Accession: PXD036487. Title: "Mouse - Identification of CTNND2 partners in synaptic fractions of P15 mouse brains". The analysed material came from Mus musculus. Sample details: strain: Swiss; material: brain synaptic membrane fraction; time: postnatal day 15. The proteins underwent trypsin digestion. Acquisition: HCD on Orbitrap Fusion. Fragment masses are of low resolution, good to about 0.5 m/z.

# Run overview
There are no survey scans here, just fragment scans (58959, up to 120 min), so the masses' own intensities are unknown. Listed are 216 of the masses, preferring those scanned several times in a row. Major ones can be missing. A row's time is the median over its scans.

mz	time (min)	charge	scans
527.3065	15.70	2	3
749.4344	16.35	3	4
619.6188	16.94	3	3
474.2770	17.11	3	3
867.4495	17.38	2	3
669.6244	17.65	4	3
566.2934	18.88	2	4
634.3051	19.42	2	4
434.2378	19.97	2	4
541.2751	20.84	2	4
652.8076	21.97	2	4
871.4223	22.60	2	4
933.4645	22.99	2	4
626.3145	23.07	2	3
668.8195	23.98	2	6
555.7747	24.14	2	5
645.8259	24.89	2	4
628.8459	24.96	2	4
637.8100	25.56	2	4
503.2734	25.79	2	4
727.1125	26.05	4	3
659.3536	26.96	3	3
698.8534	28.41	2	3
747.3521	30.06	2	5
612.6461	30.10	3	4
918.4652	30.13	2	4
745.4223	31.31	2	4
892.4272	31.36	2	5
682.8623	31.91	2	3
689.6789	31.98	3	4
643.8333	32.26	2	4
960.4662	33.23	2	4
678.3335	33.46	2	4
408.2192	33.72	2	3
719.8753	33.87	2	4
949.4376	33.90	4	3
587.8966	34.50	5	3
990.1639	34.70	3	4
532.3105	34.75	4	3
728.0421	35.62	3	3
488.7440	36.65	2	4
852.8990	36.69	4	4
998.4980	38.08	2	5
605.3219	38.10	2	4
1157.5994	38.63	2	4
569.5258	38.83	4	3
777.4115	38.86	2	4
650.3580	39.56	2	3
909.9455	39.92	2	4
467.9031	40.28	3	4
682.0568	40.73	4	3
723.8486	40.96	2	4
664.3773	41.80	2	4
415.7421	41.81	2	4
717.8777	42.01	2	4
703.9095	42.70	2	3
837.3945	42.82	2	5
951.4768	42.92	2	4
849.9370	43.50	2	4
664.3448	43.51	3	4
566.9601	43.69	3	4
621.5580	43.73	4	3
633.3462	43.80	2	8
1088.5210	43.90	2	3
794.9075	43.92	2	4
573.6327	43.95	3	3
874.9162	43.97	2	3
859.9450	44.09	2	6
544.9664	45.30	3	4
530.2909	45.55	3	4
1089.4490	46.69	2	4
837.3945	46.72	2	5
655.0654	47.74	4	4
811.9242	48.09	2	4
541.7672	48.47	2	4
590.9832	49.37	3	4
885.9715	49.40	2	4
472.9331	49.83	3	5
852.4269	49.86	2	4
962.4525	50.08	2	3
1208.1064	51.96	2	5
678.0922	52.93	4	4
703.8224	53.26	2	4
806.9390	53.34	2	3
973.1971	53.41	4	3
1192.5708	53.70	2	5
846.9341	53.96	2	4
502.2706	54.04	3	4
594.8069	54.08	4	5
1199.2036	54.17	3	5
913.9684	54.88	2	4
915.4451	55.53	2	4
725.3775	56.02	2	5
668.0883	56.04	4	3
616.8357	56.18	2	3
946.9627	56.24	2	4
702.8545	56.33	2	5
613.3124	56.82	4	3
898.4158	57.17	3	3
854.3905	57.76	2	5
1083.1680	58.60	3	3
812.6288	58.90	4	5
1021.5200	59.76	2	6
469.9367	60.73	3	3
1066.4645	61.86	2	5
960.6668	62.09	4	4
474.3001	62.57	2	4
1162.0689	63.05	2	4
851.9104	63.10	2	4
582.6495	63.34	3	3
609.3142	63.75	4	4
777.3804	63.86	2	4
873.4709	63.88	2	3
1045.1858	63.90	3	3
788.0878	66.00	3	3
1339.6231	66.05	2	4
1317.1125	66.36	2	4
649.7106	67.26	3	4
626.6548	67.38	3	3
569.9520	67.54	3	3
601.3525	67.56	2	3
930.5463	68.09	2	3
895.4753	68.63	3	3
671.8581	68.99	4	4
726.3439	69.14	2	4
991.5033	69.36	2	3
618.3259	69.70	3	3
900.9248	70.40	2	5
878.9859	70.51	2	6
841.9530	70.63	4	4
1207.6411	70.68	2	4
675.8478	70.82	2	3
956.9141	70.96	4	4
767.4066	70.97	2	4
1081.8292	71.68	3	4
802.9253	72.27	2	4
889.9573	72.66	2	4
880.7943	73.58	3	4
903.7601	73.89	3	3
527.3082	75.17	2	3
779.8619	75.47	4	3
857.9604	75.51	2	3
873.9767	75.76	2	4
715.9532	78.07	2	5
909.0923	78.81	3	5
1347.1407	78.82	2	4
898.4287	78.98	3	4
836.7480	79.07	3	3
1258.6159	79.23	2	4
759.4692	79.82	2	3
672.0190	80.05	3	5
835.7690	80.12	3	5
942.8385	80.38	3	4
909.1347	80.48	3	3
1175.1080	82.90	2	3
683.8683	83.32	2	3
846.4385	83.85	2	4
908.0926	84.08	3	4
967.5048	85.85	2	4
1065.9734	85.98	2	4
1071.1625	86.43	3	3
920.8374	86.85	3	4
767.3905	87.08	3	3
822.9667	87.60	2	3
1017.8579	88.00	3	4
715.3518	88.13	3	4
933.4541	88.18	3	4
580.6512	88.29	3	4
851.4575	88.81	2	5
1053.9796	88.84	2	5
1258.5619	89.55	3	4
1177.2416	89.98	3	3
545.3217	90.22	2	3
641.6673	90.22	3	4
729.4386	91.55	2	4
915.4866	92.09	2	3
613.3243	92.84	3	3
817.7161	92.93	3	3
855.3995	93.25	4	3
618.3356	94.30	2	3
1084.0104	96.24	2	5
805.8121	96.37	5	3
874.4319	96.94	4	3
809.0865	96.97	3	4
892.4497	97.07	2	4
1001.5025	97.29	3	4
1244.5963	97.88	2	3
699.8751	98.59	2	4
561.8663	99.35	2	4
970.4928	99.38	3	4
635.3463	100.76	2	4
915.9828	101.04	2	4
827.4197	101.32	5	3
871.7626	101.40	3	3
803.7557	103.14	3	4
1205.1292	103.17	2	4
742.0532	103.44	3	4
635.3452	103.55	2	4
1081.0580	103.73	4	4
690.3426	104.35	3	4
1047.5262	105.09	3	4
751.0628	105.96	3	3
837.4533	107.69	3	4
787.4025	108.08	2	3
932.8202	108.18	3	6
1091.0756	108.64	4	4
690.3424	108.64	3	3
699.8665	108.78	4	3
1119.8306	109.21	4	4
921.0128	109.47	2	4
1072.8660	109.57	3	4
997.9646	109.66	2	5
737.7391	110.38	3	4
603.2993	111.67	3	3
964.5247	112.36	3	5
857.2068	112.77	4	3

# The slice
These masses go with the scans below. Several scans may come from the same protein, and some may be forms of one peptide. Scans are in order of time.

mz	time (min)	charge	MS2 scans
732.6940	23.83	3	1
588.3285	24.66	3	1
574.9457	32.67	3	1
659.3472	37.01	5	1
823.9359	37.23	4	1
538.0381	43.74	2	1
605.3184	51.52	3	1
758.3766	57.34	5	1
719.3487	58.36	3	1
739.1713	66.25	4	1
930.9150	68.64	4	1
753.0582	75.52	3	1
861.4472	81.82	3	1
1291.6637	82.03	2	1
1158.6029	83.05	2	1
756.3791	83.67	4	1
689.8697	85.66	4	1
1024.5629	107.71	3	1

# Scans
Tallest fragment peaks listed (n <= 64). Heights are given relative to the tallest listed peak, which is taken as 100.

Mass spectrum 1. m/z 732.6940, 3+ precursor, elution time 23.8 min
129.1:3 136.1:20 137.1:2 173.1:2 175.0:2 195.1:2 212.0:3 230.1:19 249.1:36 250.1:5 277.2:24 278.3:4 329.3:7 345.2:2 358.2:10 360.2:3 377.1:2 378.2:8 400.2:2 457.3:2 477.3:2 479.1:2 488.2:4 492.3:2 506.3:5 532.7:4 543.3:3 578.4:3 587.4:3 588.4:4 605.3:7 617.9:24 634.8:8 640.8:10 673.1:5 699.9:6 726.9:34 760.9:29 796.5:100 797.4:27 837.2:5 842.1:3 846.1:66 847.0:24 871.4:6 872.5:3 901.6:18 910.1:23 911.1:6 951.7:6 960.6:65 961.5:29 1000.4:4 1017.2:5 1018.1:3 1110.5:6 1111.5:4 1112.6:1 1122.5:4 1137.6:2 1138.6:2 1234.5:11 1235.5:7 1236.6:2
Matched peaks: 129.1 -> y1-H2O, 136.1 -> Imm-Y, 249.1 -> a2, 277.2 -> b2, 360.2 -> b3-H2O, 378.2 -> b3, 477.3 -> y4, 488.2 -> b4-H2O, 506.3 -> b4, 587.4 -> b5-H2O, 588.4 -> b5-NH3, 605.3 -> b5, 617.9 -> y11(2+), 640.8 -> y18(3+), 726.9 -> prec-H2O(3+), 760.9 -> y14(2+), 796.5 -> y15(2+), 846.1 -> y16(2+), 871.4 -> y8, 872.5 -> y8 iso1, 910.1 -> y17(2+), 960.6 -> y18(2+), 1000.4 -> y9, 1137.6 -> y10, 1234.5 -> y11, 1235.5 -> y11 iso1
Likeliest peptide: YLTQVATGQPHEGSSYSSRK
Match confidence: 99%
From: Mediator of RNA polymerase II transcription subunit 11 (Med11, Q9D8C6)

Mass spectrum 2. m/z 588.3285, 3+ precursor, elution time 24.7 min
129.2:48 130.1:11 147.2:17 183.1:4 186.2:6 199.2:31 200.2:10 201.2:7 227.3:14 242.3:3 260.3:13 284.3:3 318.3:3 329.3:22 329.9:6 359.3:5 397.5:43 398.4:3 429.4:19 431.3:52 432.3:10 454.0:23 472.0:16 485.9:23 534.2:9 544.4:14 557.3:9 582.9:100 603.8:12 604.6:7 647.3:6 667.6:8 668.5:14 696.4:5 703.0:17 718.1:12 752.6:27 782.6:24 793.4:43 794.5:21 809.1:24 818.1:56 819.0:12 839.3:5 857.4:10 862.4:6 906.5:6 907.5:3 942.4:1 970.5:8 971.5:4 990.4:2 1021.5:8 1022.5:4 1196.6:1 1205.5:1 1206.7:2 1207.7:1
Matched peaks: 129.2 -> y1-H2O, 147.2 -> y1, 183.1 -> b2-NH3, 242.3 -> y2-H2O, 260.3 -> y2, 284.3 -> y5(2+), 329.3 -> b3, 359.3 -> y3, 397.5 -> y7(2+), 429.4 -> b8(2+), 454.0 -> y8(2+), 485.9 -> b9(2+), 557.3 -> b5, 603.8 -> y11(2+), 667.6 -> b12(2+), 668.5 -> y12(2+), 696.4 -> y6, 703.0 -> b13(2+), 718.1 -> y13(2+), 752.6 -> b14(2+), 782.6 -> y14(2+), 793.4 -> y7, 794.5 -> y7 iso1, 809.1 -> b15(2+) or y15-H2O(2+), 818.1 -> y15(2+), 857.4 -> b8, 906.5 -> y8, 907.5 -> y8 iso1, 970.5 -> b9, 971.5 -> b9 iso1, 1021.5 -> y9, 1022.5 -> y9 iso1, 1196.6 -> b11, 1206.7 -> y11, 1207.7 -> y11 iso1
Likeliest peptide: KAEVEGKDLPEHAVLK
Match confidence: 99%
From: Heterogeneous nuclear ribonucleoprotein U (Hnrnpu, Q8VEK3)

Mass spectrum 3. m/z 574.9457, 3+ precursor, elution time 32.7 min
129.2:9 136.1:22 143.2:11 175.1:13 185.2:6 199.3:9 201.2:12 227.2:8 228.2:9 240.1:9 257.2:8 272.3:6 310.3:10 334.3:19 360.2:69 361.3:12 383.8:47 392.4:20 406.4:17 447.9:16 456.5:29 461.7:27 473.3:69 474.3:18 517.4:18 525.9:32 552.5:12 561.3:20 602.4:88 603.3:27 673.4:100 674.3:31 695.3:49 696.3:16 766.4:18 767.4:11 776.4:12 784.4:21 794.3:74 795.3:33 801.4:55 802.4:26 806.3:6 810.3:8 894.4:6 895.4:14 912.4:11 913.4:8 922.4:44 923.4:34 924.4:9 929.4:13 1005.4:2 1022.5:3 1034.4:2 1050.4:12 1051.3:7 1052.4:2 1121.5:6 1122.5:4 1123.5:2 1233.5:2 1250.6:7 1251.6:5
Matched peaks: 136.1 -> Imm-Y, 175.1 -> y1, 360.2 -> y3, 361.3 -> y3 iso1, 392.4 -> y7-H2O(2+), 456.5 -> y8-H2O(2+), 461.7 -> b7(2+), 473.3 -> y4, 474.3 -> y4 iso1, 525.9 -> b8(2+), 552.5 -> b9-H2O(2+), 561.3 -> b9(2+), 602.4 -> y5, 603.3 -> y5 iso1, 673.4 -> y6, 674.3 -> y6 iso1, 695.3 -> b5, 696.3 -> b5 iso1, 776.4 -> b6-H2O, 784.4 -> y7-NH3, 794.3 -> b6, 795.3 -> b6 iso1, 801.4 -> y7, 802.4 -> y7 iso1, 894.4 -> a7, 912.4 -> y8-NH3, 913.4 -> y8-NH3 iso1, 922.4 -> b7, 929.4 -> y8, 1022.5 -> a8, 1050.4 -> b8, 1051.3 -> b8 iso1, 1121.5 -> b9, 1122.5 -> b9 iso1, 1233.5 -> b10-NH3, 1250.6 -> b10, 1251.6 -> b10 iso1
Likeliest peptide: YDREMVQQAELGQR
Match confidence: 99%
From: Potassium/sodium hyperpolarization-activated cyclic nucleotide-gated channel 2 (Hcn2, O88703)

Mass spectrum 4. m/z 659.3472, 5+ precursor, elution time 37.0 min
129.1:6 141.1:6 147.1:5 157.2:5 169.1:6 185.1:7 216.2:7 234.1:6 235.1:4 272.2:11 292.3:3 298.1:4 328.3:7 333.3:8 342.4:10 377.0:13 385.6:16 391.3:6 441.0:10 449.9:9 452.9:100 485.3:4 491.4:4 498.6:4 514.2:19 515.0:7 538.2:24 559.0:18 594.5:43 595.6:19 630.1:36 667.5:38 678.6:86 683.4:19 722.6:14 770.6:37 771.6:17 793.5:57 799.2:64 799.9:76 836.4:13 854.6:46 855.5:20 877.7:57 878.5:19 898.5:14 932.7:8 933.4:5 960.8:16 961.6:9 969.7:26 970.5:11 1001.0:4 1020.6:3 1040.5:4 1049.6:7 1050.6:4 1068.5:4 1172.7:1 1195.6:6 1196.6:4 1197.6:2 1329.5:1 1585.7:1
Matched peaks: 141.1 -> b2-H2O, 157.2 -> y1-H2O, 272.2 -> y2, 342.4 -> b7(2+), 377.0 -> b8-H2O(2+), 385.6 -> b8(2+), 441.0 -> b9-H2O(2+), 449.9 -> b9(2+), 498.6 -> b10(2+), 559.0 -> y11(2+), 594.5 -> y12(2+) or b6-H2O, 630.1 -> y13(2+), 678.6 -> y14(2+), 683.4 -> b7, 770.6 -> b8 or y16(2+), 793.5 -> b16(2+), 799.2 -> y25(3+), 854.6 -> y18(2+), 877.7 -> b18(2+), 898.5 -> b9, 932.7 -> y20(2+), 960.8 -> b20-H2O(2+), 969.7 -> b20(2+), 1001.0 -> y21(2+), 1049.6 -> y22(2+), 1195.6 -> b12, 1196.6 -> b12 iso1, 1585.7 -> b16
Likeliest peptide: ASRPLSASQPSLPHGVPAPSPAASARPASSSTPR
Match confidence: 99%
From: Potassium/sodium hyperpolarization-activated cyclic nucleotide-gated channel 2 (Hcn2, O88703)

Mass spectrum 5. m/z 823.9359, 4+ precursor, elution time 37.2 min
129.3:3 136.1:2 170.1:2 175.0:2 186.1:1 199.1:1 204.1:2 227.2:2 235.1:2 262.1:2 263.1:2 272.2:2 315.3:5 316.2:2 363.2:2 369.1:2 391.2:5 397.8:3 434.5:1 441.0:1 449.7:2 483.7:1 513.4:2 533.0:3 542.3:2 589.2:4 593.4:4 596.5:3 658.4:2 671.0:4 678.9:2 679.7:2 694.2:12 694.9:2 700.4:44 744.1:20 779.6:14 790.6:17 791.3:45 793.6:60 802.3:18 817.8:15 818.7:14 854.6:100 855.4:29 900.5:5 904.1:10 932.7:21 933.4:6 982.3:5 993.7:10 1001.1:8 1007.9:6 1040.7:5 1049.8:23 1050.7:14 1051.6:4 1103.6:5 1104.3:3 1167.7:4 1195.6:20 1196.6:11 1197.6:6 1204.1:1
Same neutral mass as scan 4, in a different charge state and at about the same time. Recurring here: that scan's b12, b16(2+), y18(2+), y20(2+), y21(2+) and y22(2+).
Matched peaks: 315.3 -> b3, 694.2 -> y22-H2O(3+), 700.4 -> y22(3+), 744.1 -> b15(2+), 779.6 -> b25(3+), 793.6 -> b16(2+), 802.3 -> y8, 854.6 -> y18(2+), 904.1 -> y19(2+), 932.7 -> y20(2+), 993.7 -> y31(3+), 1001.1 -> y21(2+), 1049.8 -> y22(2+), 1195.6 -> b12, 1196.6 -> b12 iso1
Likeliest peptide: ASRPLSASQPSLPHGVPAPSPAASARPASSSTPR
Match confidence: 90%
From: Potassium/sodium hyperpolarization-activated cyclic nucleotide-gated channel 2 (Hcn2, O88703)

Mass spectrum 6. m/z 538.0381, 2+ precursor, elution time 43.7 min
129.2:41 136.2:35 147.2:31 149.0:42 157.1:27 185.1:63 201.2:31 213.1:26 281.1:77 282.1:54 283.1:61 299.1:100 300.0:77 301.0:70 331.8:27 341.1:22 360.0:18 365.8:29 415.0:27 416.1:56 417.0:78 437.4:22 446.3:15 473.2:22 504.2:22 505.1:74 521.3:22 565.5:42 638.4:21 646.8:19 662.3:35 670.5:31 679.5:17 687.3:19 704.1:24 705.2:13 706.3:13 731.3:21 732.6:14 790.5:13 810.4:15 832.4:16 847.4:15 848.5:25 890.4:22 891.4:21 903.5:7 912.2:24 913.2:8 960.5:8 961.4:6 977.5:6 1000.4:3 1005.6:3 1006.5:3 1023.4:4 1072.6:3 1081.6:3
Matched peaks: no assignments
Likeliest peptide: no reliable match

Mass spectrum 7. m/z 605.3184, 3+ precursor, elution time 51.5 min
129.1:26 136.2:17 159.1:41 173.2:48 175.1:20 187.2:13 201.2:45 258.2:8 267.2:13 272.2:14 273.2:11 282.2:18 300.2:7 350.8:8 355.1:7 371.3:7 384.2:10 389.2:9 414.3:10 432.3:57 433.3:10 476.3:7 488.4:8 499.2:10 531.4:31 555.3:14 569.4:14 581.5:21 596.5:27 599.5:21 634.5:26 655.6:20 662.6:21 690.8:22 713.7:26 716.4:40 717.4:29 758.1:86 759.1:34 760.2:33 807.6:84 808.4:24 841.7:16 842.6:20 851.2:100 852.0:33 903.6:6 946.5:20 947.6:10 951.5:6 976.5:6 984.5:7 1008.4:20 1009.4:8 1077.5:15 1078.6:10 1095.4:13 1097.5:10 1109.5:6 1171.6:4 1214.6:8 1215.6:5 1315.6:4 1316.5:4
Matched peaks: 159.1 -> Imm-W, 173.2 -> a2, 175.1 -> y1, 201.2 -> b2, 272.2 -> a3, 282.2 -> b3-H2O, 300.2 -> b3, 371.3 -> b4, 414.3 -> y4-H2O or y7-H2O(2+), 432.3 -> y4, 433.3 -> y4 iso1, 499.2 -> b5, 531.4 -> y5, 717.4 -> y6, 758.1 -> y13(2+), 807.6 -> y14(2+), 851.2 -> y15(2+), 946.5 -> y8, 947.6 -> y8 iso1, 951.5 -> b9-H2O, 1077.5 -> y9, 1078.6 -> y9 iso1, 1097.5 -> b10, 1214.6 -> y10, 1215.6 -> y10 iso1, 1315.6 -> y11, 1316.5 -> y11 iso1
Likeliest peptide: LSVAQTHMTQWVGTVR
Match confidence: 99%
From: RIKEN cDNA 2900026A02 gene (2900026A02Rik, A0A1D5RLN6)

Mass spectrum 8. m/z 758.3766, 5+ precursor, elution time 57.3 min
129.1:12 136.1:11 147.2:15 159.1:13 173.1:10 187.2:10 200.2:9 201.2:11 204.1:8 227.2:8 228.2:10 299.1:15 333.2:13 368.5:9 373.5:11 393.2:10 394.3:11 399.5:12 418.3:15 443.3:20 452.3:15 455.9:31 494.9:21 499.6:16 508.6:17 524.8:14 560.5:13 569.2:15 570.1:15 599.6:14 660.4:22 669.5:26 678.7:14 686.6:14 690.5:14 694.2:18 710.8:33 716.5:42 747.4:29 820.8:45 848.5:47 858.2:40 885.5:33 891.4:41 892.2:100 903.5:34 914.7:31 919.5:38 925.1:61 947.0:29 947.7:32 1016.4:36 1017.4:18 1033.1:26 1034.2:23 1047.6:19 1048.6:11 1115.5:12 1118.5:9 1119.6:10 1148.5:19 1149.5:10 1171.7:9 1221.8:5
Matched peaks: 129.1 -> y1-H2O, 147.2 -> y1, 159.1 -> Imm-W, 333.2 -> y2, 373.5 -> b7(2+) or y5(2+), 452.3 -> b9(2+), 820.8 -> y22(3+), 858.2 -> y23(3+), 892.2 -> y24(3+), 903.5 -> b9, 925.1 -> y25(3+), 1016.4 -> b10, 1017.4 -> b10 iso1, 1033.1 -> y18(2+), 1115.5 -> b11, 1148.5 -> y10, 1149.5 -> y10 iso1
Likeliest peptide: SPSDRDSASIVTIDAHAPHHPVVHLSAGSTPWEWK
Match confidence: 90%
From: Phospholipid phosphatase-related protein type 3 (Plppr3, Q7TPB0)

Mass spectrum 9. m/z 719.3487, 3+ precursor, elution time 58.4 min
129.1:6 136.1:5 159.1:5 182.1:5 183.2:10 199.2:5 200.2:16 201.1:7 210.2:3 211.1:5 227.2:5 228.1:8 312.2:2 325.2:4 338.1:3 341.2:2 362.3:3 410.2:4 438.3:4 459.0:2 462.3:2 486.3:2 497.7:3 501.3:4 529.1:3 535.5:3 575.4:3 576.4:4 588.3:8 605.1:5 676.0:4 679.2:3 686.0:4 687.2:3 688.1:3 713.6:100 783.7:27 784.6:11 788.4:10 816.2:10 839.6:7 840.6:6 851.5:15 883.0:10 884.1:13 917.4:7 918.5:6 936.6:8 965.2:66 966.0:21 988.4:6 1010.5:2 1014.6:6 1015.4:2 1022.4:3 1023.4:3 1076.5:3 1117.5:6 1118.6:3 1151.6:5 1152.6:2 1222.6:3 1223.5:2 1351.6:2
Matched peaks: 136.1 -> Imm-Y, 200.2 -> a2, 210.2 -> b2-H2O, 211.1 -> b2-NH3, 228.1 -> b2, 325.2 -> b4-NH3, 338.1 -> y2, 438.3 -> b5-NH3, 501.3 -> y3, 588.3 -> y4, 713.6 -> prec-H2O(3+), 788.4 -> y6, 816.2 -> y13(2+), 851.5 -> y14(2+), 917.4 -> y7, 918.5 -> y7 iso1, 936.6 -> y16(2+), 965.2 -> y17(2+), 988.4 -> y8, 1014.6 -> y18(2+), 1117.5 -> y9, 1118.6 -> y9 iso1, 1151.6 -> b11-NH3, 1152.6 -> b11-NH3 iso1, 1222.6 -> b12-NH3, 1223.5 -> b12-NH3 iso1, 1351.6 -> b13-NH3
Likeliest peptide: QVGGLAEREVEAEAESYYR
Match confidence: 99%
From: Phospholipid phosphatase-related protein type 3 (Plppr3, Q7TPB0)

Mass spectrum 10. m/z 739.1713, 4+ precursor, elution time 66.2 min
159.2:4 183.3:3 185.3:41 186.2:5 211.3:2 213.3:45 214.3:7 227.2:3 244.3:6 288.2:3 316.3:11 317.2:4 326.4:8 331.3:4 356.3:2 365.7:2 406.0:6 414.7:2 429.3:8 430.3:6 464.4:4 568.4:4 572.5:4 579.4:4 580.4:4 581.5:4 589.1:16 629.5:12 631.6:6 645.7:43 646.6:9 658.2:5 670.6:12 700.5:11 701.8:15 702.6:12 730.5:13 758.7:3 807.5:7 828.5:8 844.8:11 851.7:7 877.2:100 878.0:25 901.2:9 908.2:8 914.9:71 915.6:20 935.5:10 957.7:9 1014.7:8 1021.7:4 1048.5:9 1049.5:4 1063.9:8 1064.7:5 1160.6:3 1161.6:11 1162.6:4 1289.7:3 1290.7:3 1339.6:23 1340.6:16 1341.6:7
Matched peaks: 185.3 -> a2, 213.3 -> b2, 227.2 -> y2-NH3, 244.3 -> y2, 326.4 -> b3, 331.3 -> y3, 572.5 -> y6, 629.5 -> y7, 670.6 -> y14(2+), 700.5 -> y8, 828.5 -> y9, 844.8 -> y25(3+) or y17(2+), 877.2 -> y26(3+), 914.9 -> y27(3+), 1063.9 -> b20(2+), 1339.6 -> y14, 1340.6 -> y14 iso1
Likeliest peptide: VILPPRPGPQPLVHIPEEGVQAGAGLSPK
Match confidence: 90%
From: Phospholipid phosphatase-related protein type 3 (Plppr3, Q7TPB0)

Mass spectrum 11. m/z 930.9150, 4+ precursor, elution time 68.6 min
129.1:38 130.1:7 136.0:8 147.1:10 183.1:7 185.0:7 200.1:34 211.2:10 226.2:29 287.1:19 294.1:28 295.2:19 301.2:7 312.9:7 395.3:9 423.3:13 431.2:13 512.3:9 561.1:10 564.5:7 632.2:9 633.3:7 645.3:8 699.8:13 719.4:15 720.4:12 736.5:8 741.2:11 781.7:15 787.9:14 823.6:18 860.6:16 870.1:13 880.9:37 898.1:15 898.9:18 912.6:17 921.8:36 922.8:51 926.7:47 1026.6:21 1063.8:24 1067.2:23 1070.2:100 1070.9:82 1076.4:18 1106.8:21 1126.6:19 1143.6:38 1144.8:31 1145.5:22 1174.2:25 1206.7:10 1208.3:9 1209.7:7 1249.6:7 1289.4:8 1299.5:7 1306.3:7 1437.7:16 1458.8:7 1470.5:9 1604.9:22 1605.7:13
Matched peaks: 129.1 -> y1-H2O, 136.0 -> Imm-Y, 147.1 -> y1, 183.1 -> b2-NH3, 200.1 -> b2, 287.1 -> b3, 294.1 -> y2, 431.2 -> y3, 512.3 -> b5, 736.5 -> y12(2+), 880.9 -> y22-H2O(3+), 926.7 -> prec-H2O(4+), 1026.6 -> b18(2+), 1063.8 -> b10, 1067.2 -> b19-H2O(2+), 1076.4 -> b19(2+), 1289.4 -> b12-H2O, 1458.8 -> y24(2+)
Likeliest peptide: AKSPQPPVEEEDEHFDDTVVCLDTYNCDLHFK
Match confidence: 90%
From: Heterogeneous nuclear ribonucleoprotein U (Hnrnpu, Q8VEK3)

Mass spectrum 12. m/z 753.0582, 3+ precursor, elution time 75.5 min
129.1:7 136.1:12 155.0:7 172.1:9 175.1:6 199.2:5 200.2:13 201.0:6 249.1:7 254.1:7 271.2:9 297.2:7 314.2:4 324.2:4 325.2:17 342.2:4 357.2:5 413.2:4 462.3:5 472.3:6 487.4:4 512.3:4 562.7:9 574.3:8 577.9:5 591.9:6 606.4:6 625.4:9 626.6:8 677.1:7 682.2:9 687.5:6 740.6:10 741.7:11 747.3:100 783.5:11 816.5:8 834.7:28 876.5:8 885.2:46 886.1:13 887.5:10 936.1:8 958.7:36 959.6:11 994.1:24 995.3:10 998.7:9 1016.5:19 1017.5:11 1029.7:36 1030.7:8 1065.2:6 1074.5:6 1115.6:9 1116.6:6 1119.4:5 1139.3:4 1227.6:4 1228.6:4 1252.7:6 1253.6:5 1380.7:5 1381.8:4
Matched peaks: 136.1 -> b3(2+), 172.1 -> a2, 175.1 -> y1, 200.2 -> b2, 254.1 -> b3-NH3, 271.2 -> b3, 314.2 -> a4, 324.2 -> b4-H2O, 325.2 -> b4-NH3, 342.2 -> b4, 472.3 -> b5-NH3, 487.4 -> y4, 562.7 -> b11-H2O(2+), 574.3 -> y5, 687.5 -> y6, 740.6 -> y13(2+), 747.3 -> prec-H2O(3+), 816.5 -> y7, 834.7 -> y15(2+), 885.2 -> y16(2+), 887.5 -> y8, 958.7 -> y17(2+), 994.1 -> y18(2+), 1016.5 -> y9, 1017.5 -> y9 iso1, 1029.7 -> y19(2+), 1065.2 -> y20(2+), 1115.6 -> y10, 1116.6 -> y10 iso1, 1252.7 -> y11, 1253.6 -> y11 iso1, 1380.7 -> y12, 1381.8 -> y12 iso1
Likeliest peptide: QAAAFTTSVQHVEAELSAQIR
Match confidence: 99%
From: Mediator of RNA polymerase II transcription subunit 11 (Med11, Q9D8C6)

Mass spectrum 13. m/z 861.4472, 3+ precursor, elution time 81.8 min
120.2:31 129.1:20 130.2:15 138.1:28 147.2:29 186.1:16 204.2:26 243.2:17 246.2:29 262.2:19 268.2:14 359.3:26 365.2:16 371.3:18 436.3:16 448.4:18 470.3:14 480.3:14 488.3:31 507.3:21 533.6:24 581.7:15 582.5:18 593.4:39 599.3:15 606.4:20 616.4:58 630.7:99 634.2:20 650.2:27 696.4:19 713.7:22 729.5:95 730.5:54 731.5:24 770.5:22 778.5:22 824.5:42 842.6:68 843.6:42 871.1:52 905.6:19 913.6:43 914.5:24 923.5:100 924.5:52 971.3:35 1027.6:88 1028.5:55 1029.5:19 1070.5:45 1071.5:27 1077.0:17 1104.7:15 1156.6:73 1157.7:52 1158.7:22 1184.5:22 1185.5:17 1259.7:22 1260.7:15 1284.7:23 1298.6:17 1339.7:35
Matched peaks: 120.2 -> Imm-F, 129.1 -> y1-H2O, 147.2 -> y1, 246.2 -> y2, 359.3 -> y3, 365.2 -> b3, 470.3 -> y4-H2O, 480.3 -> b4, 488.3 -> y4, 593.4 -> b5, 599.3 -> y5-NH3, 616.4 -> y5, 650.2 -> b12(2+), 713.7 -> b13(2+), 729.5 -> y6, 730.5 -> y6 iso1, 778.5 -> b14(2+), 824.5 -> b8, 842.6 -> y7, 843.6 -> y7 iso1, 871.1 -> b16(2+), 913.6 -> y8, 914.5 -> y8 iso1, 923.5 -> b9, 924.5 -> b9 iso1, 1027.6 -> y9, 1028.5 -> y9 iso1, 1070.5 -> b10, 1071.5 -> b10 iso1, 1156.6 -> y10, 1157.7 -> y10 iso1, 1184.5 -> b11, 1185.5 -> b11 iso1, 1284.7 -> y11, 1298.6 -> b12
Likeliest peptide: VQHDLSSGVFNNQENAIIQEIVK
Match confidence: 99%
From: Potassium/sodium hyperpolarization-activated cyclic nucleotide-gated channel 2 (Hcn2, O88703)

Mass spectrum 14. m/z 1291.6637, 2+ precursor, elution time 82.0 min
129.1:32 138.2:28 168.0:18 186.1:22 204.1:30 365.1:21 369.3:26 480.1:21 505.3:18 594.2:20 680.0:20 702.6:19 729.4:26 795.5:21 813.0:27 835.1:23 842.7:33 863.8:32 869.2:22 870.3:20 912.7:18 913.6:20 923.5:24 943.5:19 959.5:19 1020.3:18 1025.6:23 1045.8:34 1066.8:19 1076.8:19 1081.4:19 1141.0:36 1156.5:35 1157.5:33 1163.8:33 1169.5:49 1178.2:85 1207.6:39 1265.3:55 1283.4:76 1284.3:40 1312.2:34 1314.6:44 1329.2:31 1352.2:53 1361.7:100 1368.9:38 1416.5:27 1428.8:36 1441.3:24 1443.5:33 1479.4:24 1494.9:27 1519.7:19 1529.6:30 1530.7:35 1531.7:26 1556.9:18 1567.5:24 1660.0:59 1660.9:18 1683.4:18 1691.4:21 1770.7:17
Same neutral mass as scan 13, in a different charge state and at about the same time. The peaks in common include scan 13's b3, b4, b9, y6, y7, y8 and y10.
Matched peaks: 129.1 -> y1-H2O, 365.1 -> b3, 480.1 -> b4, 729.4 -> y6, 842.7 -> y7, 913.6 -> y8, 923.5 -> b9, 1156.5 -> y10, 1157.5 -> y10 iso1, 1178.2 -> y21(2+), 1494.9 -> y13-H2O, 1660.0 -> y14, 1660.9 -> y14 iso1
Likeliest peptide: VQHDLSSGVFNNQENAIIQEIVK
Match confidence: 99%
From: Potassium/sodium hyperpolarization-activated cyclic nucleotide-gated channel 2 (Hcn2, O88703)

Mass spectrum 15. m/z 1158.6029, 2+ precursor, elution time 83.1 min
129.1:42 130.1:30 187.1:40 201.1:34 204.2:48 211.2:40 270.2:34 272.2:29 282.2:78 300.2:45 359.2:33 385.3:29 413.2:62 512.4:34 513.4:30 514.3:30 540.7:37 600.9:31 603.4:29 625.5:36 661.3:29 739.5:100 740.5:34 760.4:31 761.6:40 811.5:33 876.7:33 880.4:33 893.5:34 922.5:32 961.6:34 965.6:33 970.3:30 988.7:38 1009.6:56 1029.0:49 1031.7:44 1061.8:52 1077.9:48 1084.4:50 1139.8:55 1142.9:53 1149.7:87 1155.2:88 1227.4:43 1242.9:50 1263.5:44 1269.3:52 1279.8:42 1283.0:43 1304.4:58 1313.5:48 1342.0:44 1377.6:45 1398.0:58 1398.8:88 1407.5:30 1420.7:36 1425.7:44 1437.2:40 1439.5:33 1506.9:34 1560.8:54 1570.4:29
Matched peaks: 129.1 -> y1-H2O, 201.1 -> b2, 272.2 -> a3, 282.2 -> b3-H2O, 300.2 -> b3, 359.2 -> y3, 385.3 -> a4, 413.2 -> b4, 512.4 -> b5, 739.5 -> y7, 740.5 -> y7 iso1, 1149.7 -> prec-H2O(2+), 1560.8 -> y13
Likeliest peptide: LSVLVDEYQMDFHPSPVVLK
Match confidence: 99%
From: Mitofusin-2 (Mfn2, Q80U63)

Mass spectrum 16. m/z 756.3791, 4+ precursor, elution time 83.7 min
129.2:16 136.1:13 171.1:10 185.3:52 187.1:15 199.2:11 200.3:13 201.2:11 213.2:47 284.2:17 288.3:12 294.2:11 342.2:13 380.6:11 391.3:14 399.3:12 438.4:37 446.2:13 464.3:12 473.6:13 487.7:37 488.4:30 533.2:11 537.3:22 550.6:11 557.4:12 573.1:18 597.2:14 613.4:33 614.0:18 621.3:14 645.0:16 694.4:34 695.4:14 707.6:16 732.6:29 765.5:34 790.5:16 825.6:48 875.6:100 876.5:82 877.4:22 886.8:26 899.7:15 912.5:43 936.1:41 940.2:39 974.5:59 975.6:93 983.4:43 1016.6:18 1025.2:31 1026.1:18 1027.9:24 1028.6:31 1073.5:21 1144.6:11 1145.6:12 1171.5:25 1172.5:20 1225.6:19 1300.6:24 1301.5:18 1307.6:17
Matched peaks: 136.1 -> Imm-Y, 294.2 -> y2, 342.2 -> b3, 438.4 -> b8(2+), 446.2 -> y4-H2O, 464.3 -> y4, 487.7 -> b9(2+), 537.3 -> b10(2+), 573.1 -> b11(2+), 597.2 -> b6, 707.6 -> y6, 732.6 -> y13(2+), 825.6 -> y15(2+), 940.2 -> y17(2+), 974.5 -> b9, 975.6 -> y18(2+), 1025.2 -> y19(2+), 1073.5 -> b10, 1144.6 -> b11, 1307.6 -> y11
Likeliest peptide: NRAPTGYDVVAQTADGVDADLWKDGLFK
Match confidence: 99%
From: Multivesicular body subunit 12B (Mvb12b, Q6KAU4)

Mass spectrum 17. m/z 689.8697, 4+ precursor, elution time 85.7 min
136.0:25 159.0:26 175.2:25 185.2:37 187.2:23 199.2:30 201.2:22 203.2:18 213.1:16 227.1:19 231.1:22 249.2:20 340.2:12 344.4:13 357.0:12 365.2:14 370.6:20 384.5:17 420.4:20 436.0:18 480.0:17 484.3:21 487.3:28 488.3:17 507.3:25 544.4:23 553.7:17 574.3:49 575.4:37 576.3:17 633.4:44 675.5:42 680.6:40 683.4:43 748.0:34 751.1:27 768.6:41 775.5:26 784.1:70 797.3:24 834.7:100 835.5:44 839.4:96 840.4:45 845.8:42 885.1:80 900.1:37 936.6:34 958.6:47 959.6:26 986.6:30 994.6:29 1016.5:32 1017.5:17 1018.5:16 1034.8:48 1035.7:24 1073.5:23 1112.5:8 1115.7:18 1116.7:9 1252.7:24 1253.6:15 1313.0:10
Matched peaks: 175.2 -> y1, 199.2 -> a2, 227.1 -> b2, 344.4 -> y6(2+), 420.4 -> b8(2+), 487.3 -> y4, 544.4 -> b10(2+), 574.3 -> y5, 784.1 -> y14(2+), 834.7 -> y15(2+), 839.4 -> b8, 840.4 -> b8 iso1, 885.1 -> y16(2+), 958.6 -> y17(2+), 986.6 -> b9, 1016.5 -> y9, 1017.5 -> y9 iso1, 1034.8 -> b19(2+), 1115.7 -> y10, 1116.7 -> y10 iso1, 1252.7 -> y11, 1253.6 -> y11 iso1
Likeliest peptide: LLDRQAAAFTTSVQHVEAELSAQIR selected as M+2
Match confidence: 99%
From: Mediator of RNA polymerase II transcription subunit 11 (Med11, Q9D8C6)

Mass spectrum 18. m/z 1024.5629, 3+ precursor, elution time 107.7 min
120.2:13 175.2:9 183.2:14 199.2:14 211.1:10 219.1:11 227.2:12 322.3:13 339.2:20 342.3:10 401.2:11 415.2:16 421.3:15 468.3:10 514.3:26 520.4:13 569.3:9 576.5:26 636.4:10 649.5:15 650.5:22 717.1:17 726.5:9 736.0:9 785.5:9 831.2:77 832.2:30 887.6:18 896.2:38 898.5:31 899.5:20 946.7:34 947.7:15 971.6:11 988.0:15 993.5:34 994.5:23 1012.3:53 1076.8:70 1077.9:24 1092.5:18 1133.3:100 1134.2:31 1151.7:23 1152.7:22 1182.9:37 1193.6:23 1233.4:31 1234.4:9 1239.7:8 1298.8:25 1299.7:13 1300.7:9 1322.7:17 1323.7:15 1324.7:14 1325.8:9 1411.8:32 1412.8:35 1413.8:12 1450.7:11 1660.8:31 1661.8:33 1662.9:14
Matched peaks: 120.2 -> Imm-F, 175.2 -> y1, 199.2 -> a2, 211.1 -> y3(2+), 227.2 -> b2, 322.3 -> y2, 342.3 -> b3, 421.3 -> y3, 520.4 -> y4, 569.3 -> b5, 576.5 -> b11(2+), 785.5 -> b7, 831.2 -> y14(2+), 887.6 -> y15(2+), 898.5 -> b8, 899.5 -> b8 iso1, 993.5 -> y8, 994.5 -> y8 iso1, 1092.5 -> y9, 1151.7 -> b11, 1193.6 -> y10, 1298.8 -> b12, 1299.7 -> b12 iso1, 1322.7 -> y11, 1323.7 -> y11 iso1, 1411.8 -> b13, 1412.8 -> b13 iso1, 1450.7 -> y12, 1660.8 -> y14, 1661.8 -> y14 iso1
Likeliest peptide: LIDVKDTLPVGFIPIQETVDTQEVVFR
Match confidence: 99%
From: Multivesicular body subunit 12B (Mvb12b, Q6KAU4)

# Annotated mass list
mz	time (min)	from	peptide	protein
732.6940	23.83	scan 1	YLTQVATGQPHEGSSYSSRK	Med11
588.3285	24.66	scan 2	KAEVEGKDLPEHAVLK	Hnrnpu
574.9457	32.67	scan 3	YDREMVQQAELGQR	Hcn2
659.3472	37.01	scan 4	ASRPLSASQPSLPHGVPAPSPAASARPASSSTPR	Hcn2
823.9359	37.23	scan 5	ASRPLSASQPSLPHGVPAPSPAASARPASSSTPR	Hcn2
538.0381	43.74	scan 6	unknown	-
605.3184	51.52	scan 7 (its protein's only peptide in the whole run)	LSVAQTHMTQWVGTVR	RIKEN cDNA 2900026A02 gene (A0A1D5RLN6) (rests on one peptide)
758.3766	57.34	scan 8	SPSDRDSASIVTIDAHAPHHPVVHLSAGSTPWEWK	Plppr3
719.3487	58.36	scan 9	QVGGLAEREVEAEAESYYR	Plppr3
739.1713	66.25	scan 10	VILPPRPGPQPLVHIPEEGVQAGAGLSPK	Plppr3
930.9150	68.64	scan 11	AKSPQPPVEEEDEHFDDTVVCLDTYNCDLHFK	Hnrnpu
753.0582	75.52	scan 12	QAAAFTTSVQHVEAELSAQIR	Med11
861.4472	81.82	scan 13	VQHDLSSGVFNNQENAIIQEIVK	Hcn2
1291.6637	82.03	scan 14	VQHDLSSGVFNNQENAIIQEIVK	Hcn2
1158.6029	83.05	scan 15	LSVLVDEYQMDFHPSPVVLK	Mfn2
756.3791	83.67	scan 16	NRAPTGYDVVAQTADGVDADLWKDGLFK	Mvb12b
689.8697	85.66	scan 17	LLDRQAAAFTTSVQHVEAELSAQIR selected as M+2	Med11
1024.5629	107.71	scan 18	LIDVKDTLPVGFIPIQETVDTQEVVFR	Mvb12b

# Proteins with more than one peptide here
- Scans 1, 12 and 17: 3 peptides of Mediator of RNA polymerase II transcription subunit 11 (Med11, Q9D8C6). These scans cover residues 44-88 of its 117 residues.
- Scans 2 and 11: 2 peptides of Heterogeneous nuclear ribonucleoprotein U (Hnrnpu, Q8VEK3). These scans cover residues 245-276 and 596-611 of its 800 residues.
- Scans 3, 4, 5, 13 and 14: 3 peptides of Potassium/sodium hyperpolarization-activated cyclic nucleotide-gated channel 2 (Hcn2, O88703). These scans cover residues 647-683 and 788-821 of its 863 residues.
- Scans 8, 9 and 10: 3 peptides of Phospholipid phosphatase-related protein type 3 (Plppr3, Q7TPB0). These scans cover residues 479-507, 575-609 and 689-707 of its 716 residues.
- Scans 16 and 18: 2 peptides of Multivesicular body subunit 12B (Mvb12b, Q6KAU4). These scans cover residues 58-85 and 114-140 of its 317 residues.